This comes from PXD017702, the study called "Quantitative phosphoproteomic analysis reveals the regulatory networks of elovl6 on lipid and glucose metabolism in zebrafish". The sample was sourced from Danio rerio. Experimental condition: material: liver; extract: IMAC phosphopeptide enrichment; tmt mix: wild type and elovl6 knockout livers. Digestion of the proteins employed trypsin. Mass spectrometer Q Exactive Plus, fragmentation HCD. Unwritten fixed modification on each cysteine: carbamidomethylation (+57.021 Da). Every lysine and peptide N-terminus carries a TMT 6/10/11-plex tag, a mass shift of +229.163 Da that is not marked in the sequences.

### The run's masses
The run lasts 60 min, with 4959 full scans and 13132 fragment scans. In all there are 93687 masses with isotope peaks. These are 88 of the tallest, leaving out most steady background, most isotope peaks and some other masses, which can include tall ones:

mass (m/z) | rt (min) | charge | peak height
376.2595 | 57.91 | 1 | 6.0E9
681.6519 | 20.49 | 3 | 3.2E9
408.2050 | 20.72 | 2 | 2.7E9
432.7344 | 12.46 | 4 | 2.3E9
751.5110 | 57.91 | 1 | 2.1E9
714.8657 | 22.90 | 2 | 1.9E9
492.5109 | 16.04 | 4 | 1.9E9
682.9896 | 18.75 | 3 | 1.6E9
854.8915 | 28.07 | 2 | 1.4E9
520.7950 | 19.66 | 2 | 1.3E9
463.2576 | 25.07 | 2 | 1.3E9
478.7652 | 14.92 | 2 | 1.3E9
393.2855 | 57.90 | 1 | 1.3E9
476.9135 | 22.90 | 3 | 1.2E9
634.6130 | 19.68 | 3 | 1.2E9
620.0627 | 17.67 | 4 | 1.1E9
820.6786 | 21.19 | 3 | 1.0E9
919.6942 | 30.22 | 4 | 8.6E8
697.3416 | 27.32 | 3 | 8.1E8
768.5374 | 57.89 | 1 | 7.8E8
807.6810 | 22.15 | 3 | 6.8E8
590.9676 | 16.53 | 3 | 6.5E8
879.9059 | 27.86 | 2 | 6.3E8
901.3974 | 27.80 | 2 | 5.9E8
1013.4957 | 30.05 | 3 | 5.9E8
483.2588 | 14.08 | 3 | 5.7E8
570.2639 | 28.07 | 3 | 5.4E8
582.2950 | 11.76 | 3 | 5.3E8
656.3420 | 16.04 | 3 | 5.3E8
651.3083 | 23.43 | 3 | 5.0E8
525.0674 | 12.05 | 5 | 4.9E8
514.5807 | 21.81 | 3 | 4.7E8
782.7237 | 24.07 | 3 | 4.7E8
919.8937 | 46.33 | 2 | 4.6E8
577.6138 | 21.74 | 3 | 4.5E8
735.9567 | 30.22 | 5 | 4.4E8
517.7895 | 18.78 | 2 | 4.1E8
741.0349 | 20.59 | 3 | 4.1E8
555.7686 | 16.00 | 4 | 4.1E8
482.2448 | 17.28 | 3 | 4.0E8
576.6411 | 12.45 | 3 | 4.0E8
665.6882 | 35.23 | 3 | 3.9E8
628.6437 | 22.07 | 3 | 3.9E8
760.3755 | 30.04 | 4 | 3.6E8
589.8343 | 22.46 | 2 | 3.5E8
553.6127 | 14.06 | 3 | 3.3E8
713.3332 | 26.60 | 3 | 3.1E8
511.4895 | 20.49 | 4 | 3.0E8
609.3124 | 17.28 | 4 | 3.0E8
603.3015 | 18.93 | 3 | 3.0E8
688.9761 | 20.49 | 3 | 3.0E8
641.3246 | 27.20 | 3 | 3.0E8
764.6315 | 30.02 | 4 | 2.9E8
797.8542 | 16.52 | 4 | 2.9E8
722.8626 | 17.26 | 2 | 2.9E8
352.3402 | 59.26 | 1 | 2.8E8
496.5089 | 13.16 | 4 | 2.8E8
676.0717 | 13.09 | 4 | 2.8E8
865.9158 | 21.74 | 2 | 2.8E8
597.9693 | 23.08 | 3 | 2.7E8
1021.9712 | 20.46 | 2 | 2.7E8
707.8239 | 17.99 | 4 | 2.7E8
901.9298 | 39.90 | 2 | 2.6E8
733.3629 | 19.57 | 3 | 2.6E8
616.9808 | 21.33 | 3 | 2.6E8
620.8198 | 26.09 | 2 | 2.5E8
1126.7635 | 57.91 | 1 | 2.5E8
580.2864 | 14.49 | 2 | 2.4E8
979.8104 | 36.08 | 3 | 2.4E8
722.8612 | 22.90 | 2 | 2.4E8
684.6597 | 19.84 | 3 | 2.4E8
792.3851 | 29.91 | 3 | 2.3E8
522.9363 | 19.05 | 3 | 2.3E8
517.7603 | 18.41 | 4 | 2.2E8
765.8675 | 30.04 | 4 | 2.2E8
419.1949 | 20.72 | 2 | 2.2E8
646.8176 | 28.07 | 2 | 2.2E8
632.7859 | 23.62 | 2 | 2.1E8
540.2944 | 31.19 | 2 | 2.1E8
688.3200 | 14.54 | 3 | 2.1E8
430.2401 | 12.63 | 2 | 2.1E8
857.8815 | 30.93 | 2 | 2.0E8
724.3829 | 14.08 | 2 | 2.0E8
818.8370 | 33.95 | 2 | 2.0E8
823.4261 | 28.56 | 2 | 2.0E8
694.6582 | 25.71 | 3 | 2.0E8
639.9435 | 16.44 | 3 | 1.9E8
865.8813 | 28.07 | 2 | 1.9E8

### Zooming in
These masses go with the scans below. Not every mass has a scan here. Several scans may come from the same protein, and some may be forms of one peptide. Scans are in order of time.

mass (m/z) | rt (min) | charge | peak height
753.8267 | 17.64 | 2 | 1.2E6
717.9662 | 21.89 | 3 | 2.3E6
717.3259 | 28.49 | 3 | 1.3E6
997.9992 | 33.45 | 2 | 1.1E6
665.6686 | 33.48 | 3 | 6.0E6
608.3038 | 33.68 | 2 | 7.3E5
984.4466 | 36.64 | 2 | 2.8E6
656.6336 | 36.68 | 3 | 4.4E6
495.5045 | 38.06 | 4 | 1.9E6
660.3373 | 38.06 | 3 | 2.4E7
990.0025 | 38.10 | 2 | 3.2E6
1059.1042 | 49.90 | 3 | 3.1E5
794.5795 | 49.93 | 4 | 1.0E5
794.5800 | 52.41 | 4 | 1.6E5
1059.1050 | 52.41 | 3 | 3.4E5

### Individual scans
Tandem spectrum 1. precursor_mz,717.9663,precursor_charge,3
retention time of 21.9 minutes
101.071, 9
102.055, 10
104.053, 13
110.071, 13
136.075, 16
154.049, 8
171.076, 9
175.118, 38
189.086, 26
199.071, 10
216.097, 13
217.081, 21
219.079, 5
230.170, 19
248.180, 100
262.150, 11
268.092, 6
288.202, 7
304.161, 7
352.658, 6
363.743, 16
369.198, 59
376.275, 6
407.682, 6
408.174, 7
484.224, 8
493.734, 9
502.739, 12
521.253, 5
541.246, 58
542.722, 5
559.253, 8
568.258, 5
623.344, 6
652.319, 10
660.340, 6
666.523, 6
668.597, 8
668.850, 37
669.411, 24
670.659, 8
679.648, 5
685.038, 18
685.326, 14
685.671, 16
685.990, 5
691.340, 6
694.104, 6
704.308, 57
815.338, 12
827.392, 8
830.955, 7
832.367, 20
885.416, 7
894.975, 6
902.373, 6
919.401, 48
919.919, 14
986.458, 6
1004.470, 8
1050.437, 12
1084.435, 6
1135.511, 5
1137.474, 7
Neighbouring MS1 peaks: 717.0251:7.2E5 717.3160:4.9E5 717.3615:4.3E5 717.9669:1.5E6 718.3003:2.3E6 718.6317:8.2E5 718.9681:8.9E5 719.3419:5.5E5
Plausible peptides:
1) S[+79.9663]ESDSSLSMSQYGDGHR, probability 0.45
2) SESDS[+79.9663]SLSMSQYGDGHR, probability 0.25
3) SES[+79.9663]DSSLSMSQYGDGHR, probability 0.25
The doubt is over which residue is modified.
Protein: Stromal interaction molecule 1b isoform X1 (stim1b, A0AC58I7Q6)
Ions assigned (best match):
  101.071 imm(Q)
  102.055 imm(E)
  104.053 imm(M)
  110.071 imm(H)
  136.075 imm(Y)
  175.118 y1+
  189.086 ES-CO internal
  199.071 ES-H2O internal
  216.097 SQ internal
  217.081 ES internal
  219.079 SM internal
  230.170 whole tag
  352.658 y6++
  369.198 y3+
  407.682 y7-H2O++
  408.174 y7-NH3++
  484.224 y4+
  541.246 y5+
  704.308 y6+
  815.338 y7-NH3+
  832.367 y7+
  902.373 y8-NH3+
  919.401 y8+
  1004.470 b8-H3PO4+
  1050.437 y9+
  1084.435 b8-H2O+
  1135.511 b9-H3PO4+
  1137.474 y10+

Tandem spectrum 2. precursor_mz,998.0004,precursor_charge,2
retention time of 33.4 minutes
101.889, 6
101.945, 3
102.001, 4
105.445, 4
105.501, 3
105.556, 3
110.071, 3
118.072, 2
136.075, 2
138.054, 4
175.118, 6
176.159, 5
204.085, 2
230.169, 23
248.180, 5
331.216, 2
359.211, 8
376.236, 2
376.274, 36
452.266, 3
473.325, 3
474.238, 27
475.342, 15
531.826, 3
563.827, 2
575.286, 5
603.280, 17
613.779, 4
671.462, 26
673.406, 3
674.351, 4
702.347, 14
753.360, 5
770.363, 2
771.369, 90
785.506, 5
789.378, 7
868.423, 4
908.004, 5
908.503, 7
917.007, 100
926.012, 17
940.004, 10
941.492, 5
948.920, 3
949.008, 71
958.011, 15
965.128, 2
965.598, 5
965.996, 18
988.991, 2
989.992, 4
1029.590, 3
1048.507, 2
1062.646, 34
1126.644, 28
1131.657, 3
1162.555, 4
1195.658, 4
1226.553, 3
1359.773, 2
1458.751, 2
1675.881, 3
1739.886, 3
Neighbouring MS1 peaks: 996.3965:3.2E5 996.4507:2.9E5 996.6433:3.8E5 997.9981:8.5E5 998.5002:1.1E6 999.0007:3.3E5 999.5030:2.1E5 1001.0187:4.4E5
Plausible peptides:
1) EDEVS[+79.9663]PPM[+15.9949]NPVVK, probability 0.99
Protein: cAMP-dependent protein kinase type I-alpha regulatory subunit (prkar1ab, Q567D1)
Ions assigned:
  230.169 whole tag
  331.216 a1+
  359.211 b1+
  376.274 y1+
  474.238 b2+
  475.342 y2+
  531.826 y8-CH4SO++
  563.827 y8++
  575.286 a3+
  603.280 b3+
  671.462 y4+
  674.351 a4+
  702.347 b4+
  771.369 b5-H3PO4+
  785.506 y5+
  868.423 b6-H3PO4+
  949.008 precursor-H3PO4++
  965.598 y7-CH4SO+
  965.996 precursor-CH4SO++
  988.991 precursor-H2O++
  1029.590 y7+
  1062.646 y8-CH4SO+
  1126.644 y8+
  1195.658 y9-H3PO4+
  1226.553 b9-H3PO4+

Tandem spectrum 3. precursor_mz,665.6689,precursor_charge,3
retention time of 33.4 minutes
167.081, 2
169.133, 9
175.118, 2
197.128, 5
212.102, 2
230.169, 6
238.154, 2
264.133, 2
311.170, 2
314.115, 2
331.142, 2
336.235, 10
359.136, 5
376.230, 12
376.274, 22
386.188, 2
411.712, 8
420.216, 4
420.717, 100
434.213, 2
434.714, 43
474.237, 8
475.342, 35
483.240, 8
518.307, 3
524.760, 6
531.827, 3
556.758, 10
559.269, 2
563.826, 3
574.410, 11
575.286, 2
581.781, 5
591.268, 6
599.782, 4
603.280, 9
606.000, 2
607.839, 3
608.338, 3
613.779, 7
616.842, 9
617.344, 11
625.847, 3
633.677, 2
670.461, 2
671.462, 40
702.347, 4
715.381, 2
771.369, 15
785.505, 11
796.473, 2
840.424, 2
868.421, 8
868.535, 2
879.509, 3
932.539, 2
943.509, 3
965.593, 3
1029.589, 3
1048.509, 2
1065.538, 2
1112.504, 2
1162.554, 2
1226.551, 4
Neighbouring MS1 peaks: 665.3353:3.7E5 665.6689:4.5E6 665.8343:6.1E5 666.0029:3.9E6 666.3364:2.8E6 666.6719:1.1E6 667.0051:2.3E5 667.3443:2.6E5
The same neutral mass as scan 2, at another charge and at about the same time. Recurring here: that scan's b3+, b4+, y1+, y2+, y4+, y5+, y7+ and y8++.
Plausible peptides:
1) EDEVS[+79.9663]PPM[+15.9949]NPVVK, probability 0.99
Protein: cAMP-dependent protein kinase type I-alpha regulatory subunit (prkar1ab, Q567D1)
Ions assigned:
  230.169 whole tag
  311.170 NPV internal
  336.235 y4++
  359.136 PM[+15.9949]N internal
  376.274 y1+
  474.237 b2+
  475.342 y2+
  531.827 y8-CH4SO++
  563.826 y8++
  574.410 y3+
  575.286 a3+
  603.280 b3+
  671.462 y4+
  702.347 b4+
  771.369 b5-H3PO4+
  785.505 y5+
  868.421 b6-H3PO4+
  868.535 y6-CH4SO+
  932.539 y6+
  965.593 y7-CH4SO+
  1029.589 y7+
  1112.504 b8-H3PO4+
  1226.551 b9-H3PO4+

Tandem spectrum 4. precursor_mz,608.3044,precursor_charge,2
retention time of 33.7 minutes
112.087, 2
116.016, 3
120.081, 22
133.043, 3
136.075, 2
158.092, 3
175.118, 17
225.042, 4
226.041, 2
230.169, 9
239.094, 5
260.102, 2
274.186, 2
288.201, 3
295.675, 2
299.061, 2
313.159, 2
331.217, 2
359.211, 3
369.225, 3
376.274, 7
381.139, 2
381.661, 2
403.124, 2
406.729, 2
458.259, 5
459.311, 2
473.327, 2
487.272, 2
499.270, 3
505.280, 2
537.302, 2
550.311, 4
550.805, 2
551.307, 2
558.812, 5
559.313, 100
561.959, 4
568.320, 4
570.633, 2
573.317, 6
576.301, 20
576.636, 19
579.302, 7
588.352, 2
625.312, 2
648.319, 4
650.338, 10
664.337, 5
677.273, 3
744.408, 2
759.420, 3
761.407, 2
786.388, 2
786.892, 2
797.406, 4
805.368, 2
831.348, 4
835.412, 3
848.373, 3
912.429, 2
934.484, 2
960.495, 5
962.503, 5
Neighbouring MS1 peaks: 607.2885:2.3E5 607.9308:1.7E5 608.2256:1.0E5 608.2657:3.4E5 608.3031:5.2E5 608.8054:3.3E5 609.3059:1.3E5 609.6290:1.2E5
Plausible peptides:
1) EMGTIS[+79.9663]LR, probability 0.70
Protein: Serine/threonine-protein kinase 10 (stk10, Q7SY52), if the peptide is right
Ions assigned:
  112.087 imm(R-NH3)
  158.092 y1-NH3+
  175.118 y1+
  230.169 whole tag
  288.201 y2+
  331.217 a1+
  359.211 b1+
  559.313 precursor-H3PO4++
  648.319 b4+
  759.420 y7-H3PO4+
  761.407 b5+

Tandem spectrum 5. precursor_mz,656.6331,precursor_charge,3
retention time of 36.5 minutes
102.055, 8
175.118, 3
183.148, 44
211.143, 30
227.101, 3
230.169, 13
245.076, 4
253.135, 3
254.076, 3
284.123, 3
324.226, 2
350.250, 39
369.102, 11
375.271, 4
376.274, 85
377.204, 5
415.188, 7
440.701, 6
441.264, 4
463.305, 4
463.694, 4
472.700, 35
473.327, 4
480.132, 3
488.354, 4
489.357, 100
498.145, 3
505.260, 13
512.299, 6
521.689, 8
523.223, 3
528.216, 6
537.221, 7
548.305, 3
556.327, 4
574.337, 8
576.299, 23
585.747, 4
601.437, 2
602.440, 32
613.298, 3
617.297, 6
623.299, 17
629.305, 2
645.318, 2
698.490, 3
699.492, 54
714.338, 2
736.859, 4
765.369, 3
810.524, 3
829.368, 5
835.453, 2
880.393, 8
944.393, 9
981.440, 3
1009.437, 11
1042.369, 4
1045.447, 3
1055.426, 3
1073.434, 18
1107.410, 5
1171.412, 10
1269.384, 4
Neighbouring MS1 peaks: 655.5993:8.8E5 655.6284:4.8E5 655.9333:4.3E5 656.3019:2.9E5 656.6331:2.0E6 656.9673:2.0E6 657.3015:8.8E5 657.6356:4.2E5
Plausible peptides:
1) M[+15.9949]QAS[+79.9663]S[+79.9663]DDEPLIK, probability 0.99
Protein: HIRA-interacting protein 3 (hirip3, Q7SXB4)
Ions assigned:
  102.055 imm(E)
  183.148 PL-CO internal
  211.143 PL internal
  227.101 EP internal
  230.169 whole tag
  245.076 DE internal
  324.226 PLI internal
  350.250 y4++
  376.274 y1+
  377.204 b1+
  441.264 b2-CH4SO+
  489.357 y2+
  505.260 b2+
  512.299 b3-CH4SO+
  548.305 a3+
  576.299 b3+
  602.440 y3+
  613.298 y8++
  645.318 b4-H3PO4+
  699.492 y4+
  810.524 y5-H2O+
  1042.369 b7-H3PO4+
  1171.412 b8-H3PO4+
  1269.384 b8+

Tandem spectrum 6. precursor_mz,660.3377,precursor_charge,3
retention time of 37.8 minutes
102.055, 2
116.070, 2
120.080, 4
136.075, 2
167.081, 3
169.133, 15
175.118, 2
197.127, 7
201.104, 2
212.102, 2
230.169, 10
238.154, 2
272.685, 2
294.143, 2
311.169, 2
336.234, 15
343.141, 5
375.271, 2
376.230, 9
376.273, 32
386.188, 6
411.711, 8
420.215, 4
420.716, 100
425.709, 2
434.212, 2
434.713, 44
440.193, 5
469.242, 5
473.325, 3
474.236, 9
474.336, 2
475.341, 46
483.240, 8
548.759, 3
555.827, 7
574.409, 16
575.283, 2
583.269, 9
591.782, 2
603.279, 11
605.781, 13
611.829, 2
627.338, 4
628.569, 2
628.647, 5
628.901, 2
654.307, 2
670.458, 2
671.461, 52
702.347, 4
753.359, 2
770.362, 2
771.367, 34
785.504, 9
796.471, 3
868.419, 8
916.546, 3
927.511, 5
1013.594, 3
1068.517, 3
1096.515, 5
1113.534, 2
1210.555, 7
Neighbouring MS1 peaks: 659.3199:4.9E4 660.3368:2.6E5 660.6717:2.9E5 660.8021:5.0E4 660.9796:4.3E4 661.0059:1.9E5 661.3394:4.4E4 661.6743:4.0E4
Relative to scan 3, this peptide measures about 15.99 Da lighter. The peaks in common include scan 3's b3+, b4+, y1+, y2+, y3+, y4+, y4++ and y5+. Moved by the same mass, divided by the ion's charge: scan 3's y6+ to 916.546, y7+ to 1013.594, y8++ to 555.827.
Plausible peptides:
1) EDEVS[+79.9663]PPMNPVVK, probability 0.99
Protein: cAMP-dependent protein kinase type I-alpha regulatory subunit (prkar1ab, Q567D1)
Ions assigned:
  102.055 imm(E)
  169.133 PV-CO internal
  197.127 PV internal
  212.102 NP internal
  230.169 whole tag
  311.169 NPV internal
  336.234 y4++
  343.141 PMN internal
  376.273 y1+
  440.193 PPMN internal
  474.236 b2+
  475.341 y2+
  555.827 y8++
  574.409 y3+
  575.283 a3+
  603.279 b3+
  671.461 y4+
  702.347 b4+
  771.367 b5-H3PO4+
  785.504 y5+
  868.419 b6-H3PO4+
  916.546 y6+
  1013.594 y7+
  1096.515 b8-H3PO4+
  1210.555 b9-H3PO4+

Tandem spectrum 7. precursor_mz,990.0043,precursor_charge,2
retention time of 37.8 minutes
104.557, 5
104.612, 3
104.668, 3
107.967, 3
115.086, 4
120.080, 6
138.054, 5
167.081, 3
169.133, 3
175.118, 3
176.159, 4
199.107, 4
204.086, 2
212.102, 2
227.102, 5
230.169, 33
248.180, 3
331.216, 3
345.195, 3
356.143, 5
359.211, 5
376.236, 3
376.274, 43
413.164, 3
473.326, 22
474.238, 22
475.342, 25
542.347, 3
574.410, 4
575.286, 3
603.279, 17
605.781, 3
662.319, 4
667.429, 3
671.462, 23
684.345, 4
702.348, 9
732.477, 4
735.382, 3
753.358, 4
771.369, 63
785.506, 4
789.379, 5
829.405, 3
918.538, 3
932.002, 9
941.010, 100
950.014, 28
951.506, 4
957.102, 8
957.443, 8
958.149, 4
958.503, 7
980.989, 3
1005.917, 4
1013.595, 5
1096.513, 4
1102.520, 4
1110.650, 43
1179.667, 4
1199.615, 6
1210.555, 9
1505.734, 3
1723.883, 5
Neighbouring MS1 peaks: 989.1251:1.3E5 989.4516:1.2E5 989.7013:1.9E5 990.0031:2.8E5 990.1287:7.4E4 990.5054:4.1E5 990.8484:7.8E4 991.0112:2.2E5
Same neutral mass as scan 6, in a different charge state and at about the same time. Shared peaks include that scan's b3+, b4+, y1+, y2+, y3+, y4+, y5+ and y7+.
Plausible peptides:
1) EDEVS[+79.9663]PPMNPVVK, probability 0.99
Protein: cAMP-dependent protein kinase type I-alpha regulatory subunit (prkar1ab, Q567D1)
Ions assigned:
  212.102 NP internal
  230.169 whole tag
  331.216 a1+
  359.211 b1+
  376.274 y1+
  474.238 b2+
  475.342 y2+
  574.410 y3+
  575.286 a3+
  603.279 b3+
  671.462 y4+
  702.348 b4+
  771.369 b5-H3PO4+
  785.506 y5+
  941.010 precursor-H3PO4++
  980.989 precursor-H2O++
  1013.595 y7+
  1096.513 b8-H3PO4+
  1110.650 y8+
  1179.667 y9-H3PO4+
  1210.555 b9-H3PO4+

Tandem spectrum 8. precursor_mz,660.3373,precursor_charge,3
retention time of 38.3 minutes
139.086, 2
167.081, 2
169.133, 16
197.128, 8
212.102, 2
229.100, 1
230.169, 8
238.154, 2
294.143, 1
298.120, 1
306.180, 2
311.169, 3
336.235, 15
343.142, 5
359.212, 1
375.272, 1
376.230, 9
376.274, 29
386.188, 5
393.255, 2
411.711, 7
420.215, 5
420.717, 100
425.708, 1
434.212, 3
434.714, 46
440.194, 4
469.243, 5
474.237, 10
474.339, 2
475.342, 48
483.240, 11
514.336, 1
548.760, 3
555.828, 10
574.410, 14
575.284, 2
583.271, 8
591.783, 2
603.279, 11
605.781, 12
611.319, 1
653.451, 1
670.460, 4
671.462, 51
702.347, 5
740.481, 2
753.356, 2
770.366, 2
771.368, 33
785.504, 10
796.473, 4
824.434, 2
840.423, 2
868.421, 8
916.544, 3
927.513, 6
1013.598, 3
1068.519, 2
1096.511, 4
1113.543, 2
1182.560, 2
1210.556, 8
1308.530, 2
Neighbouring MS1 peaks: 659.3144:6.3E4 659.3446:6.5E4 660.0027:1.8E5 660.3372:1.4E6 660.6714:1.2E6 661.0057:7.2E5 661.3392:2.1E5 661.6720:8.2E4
Same precursor as scan 6. Shared peaks include that scan's y2+, y3+, y4+, y4++, y5+, y6+, y7+ and y8++.
Plausible peptides:
1) EDEVS[+79.9663]PPMNPVVK, probability 0.99
Protein: cAMP-dependent protein kinase type I-alpha regulatory subunit (prkar1ab, Q567D1)
Ions assigned:
  169.133 PV-CO internal
  197.128 PV internal
  212.102 NP internal
  229.100 PM internal
  230.169 whole tag
  311.169 NPV internal
  336.235 y4++
  343.142 PMN internal
  359.212 b1+
  376.274 y1+
  393.255 y5++
  440.194 PPMN internal
  474.237 b2+
  475.342 y2+
  555.828 y8++
  574.410 y3+
  575.284 a3+
  603.279 b3+
  653.451 y4-H2O+
  671.462 y4+
  702.347 b4+
  771.368 b5-H3PO4+
  785.504 y5+
  868.421 b6-H3PO4+
  916.544 y6+
  1013.598 y7+
  1096.511 b8-H3PO4+
  1210.556 b9-H3PO4+
  1308.530 b9+

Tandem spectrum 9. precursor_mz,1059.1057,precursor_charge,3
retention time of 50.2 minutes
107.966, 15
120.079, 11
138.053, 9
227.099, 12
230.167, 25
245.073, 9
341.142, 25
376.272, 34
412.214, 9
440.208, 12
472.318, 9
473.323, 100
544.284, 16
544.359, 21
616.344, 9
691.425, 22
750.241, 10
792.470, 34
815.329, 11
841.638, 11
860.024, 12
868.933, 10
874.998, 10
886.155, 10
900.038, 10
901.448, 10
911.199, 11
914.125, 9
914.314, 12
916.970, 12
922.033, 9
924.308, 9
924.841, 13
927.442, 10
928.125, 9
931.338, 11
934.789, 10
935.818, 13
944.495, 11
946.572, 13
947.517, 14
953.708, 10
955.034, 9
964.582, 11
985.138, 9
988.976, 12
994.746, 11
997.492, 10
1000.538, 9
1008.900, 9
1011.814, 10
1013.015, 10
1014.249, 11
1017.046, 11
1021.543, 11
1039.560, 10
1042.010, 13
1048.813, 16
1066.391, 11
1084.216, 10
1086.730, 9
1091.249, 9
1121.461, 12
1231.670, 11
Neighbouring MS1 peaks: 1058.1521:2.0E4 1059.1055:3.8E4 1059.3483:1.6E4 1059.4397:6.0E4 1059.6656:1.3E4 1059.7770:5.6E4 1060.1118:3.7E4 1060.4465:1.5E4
Plausible peptides:
1) N[+0.9840]GS[+79.9663]EES[+79.9663]EEDDDEFAPENVTFAPK, probability 0.85
Protein: G patch domain-containing 1 (gpatch1, G1K2G6)
Ions assigned:
  120.079 imm(F)
  230.167 whole tag
  341.142 PEN internal
  376.272 y1+
  440.208 PENV internal
  473.323 y2+
  544.359 y3+
  616.344 y9++
  691.425 y4+
  792.470 y5+
  1231.670 y9+

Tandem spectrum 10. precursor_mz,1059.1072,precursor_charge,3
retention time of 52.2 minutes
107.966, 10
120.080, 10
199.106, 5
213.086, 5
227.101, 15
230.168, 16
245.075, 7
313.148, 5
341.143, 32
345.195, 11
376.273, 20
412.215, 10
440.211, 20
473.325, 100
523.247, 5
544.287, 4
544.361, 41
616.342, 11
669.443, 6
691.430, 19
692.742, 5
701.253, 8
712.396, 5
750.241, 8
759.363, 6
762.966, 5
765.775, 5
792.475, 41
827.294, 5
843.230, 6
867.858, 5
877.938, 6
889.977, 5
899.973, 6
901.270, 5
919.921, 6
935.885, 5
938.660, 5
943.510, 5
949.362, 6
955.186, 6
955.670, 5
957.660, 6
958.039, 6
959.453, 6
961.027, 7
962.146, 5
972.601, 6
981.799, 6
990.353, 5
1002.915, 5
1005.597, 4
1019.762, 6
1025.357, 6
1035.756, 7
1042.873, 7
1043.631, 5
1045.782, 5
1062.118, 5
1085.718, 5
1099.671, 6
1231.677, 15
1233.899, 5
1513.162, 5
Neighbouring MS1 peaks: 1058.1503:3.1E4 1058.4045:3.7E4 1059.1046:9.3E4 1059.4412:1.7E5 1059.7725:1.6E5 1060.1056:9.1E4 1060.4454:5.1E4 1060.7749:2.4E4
Same precursor as scan 9, but 2 min later. Recurring here: that scan's y1+, y2+, y3+, y4+, y5+, y9+ and y9++.
Plausible peptides:
1) N[+0.9840]GS[+79.9663]EES[+79.9663]EEDDDEFAPENVTFAPK, probability 0.90
Protein: G patch domain-containing 1 (gpatch1, G1K2G6)
Ions assigned:
  120.080 imm(F)
  199.106 PE-CO internal
  227.101 PE internal
  230.168 whole tag
  245.075 ED internal
  341.143 PEN internal
  345.195 b1+
  376.273 y1+
  440.211 PENV internal
  473.325 y2+
  544.361 y3+
  616.342 y9++
  691.430 y4+
  792.475 y5+
  827.294 b5+
  1025.357 b7-H3PO4+
  1231.677 y9+

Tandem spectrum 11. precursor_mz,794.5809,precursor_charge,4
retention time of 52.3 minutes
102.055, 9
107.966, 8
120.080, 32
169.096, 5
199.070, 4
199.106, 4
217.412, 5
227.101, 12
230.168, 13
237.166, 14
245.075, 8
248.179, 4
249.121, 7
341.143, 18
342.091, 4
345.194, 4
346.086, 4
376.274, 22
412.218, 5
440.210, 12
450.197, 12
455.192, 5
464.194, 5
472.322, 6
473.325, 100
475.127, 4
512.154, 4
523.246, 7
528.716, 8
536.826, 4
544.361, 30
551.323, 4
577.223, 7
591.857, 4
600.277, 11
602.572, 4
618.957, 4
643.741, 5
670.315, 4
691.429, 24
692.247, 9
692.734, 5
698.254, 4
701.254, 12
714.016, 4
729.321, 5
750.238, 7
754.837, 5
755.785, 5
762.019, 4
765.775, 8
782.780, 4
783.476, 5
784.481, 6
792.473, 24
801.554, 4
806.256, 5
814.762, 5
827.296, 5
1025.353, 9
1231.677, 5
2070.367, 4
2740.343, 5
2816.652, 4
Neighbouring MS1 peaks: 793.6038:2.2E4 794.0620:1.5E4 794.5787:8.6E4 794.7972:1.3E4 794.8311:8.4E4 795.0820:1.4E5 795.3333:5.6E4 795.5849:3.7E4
Plausible peptides:
1) NGS[+79.9663]EES[+79.9663]EEDDDEFAPENVTFAPK selected as M+1, probability 0.45
2) N[+0.9840]GSEES[+79.9663]EEDDDEFAPENVT[+79.9663]FAPK, probability 0.40
Protein: G patch domain-containing 1 (gpatch1, G1K2G6)
Ions assigned (best match):
  102.055 imm(E)
  120.080 imm(F)
  169.096 AP internal
  199.106 PE-CO internal
  227.101 PE internal
  230.168 whole tag
  237.166 y2++
  245.075 ED internal
  249.121 TF internal
  341.143 PEN internal
  346.086 DDD internal
  376.274 y1+
  440.210 PENV internal
  473.325 y2+
  475.127 EDDD internal
  544.361 y3+
  691.429 y4+
  792.473 y5+
  1231.677 y9+

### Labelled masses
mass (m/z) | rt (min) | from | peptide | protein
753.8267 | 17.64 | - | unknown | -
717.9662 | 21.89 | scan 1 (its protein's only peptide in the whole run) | S[+79.9663]ESDSSLSMSQYGDGHR (site uncertain) | stim1b (rests on one peptide)
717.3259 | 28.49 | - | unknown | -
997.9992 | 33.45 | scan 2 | EDEVS[+79.9663]PPM[+15.9949]NPVVK | prkar1ab
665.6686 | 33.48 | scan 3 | EDEVS[+79.9663]PPM[+15.9949]NPVVK | prkar1ab
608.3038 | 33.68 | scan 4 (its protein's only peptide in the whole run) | EMGTIS[+79.9663]LR (uncertain) | stk10, if the peptide is right (rests on one peptide)
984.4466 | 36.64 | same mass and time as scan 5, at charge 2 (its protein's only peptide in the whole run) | M[+15.9949]QAS[+79.9663]S[+79.9663]DDEPLIK | hirip3 (rests on one peptide)
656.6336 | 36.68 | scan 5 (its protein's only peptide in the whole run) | M[+15.9949]QAS[+79.9663]S[+79.9663]DDEPLIK | hirip3 (rests on one peptide)
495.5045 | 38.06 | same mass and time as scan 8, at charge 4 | EDEVS[+79.9663]PPMNPVVK | prkar1ab
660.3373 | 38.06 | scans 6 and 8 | EDEVS[+79.9663]PPMNPVVK | prkar1ab
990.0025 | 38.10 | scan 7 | EDEVS[+79.9663]PPMNPVVK | prkar1ab
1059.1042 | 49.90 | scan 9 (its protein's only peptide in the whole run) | N[+0.9840]GS[+79.9663]EES[+79.9663]EEDDDEFAPENVTFAPK | gpatch1 (rests on one peptide)
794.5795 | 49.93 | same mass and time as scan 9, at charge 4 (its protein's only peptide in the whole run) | N[+0.9840]GS[+79.9663]EES[+79.9663]EEDDDEFAPENVTFAPK | gpatch1 (rests on one peptide)
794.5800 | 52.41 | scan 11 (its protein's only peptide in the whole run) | NGS[+79.9663]EES[+79.9663]EEDDDEFAPENVTFAPK selected as M+1 (modification uncertain) | gpatch1 (rests on one peptide)
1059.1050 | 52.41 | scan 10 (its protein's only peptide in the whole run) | N[+0.9840]GS[+79.9663]EES[+79.9663]EEDDDEFAPENVTFAPK | gpatch1 (rests on one peptide)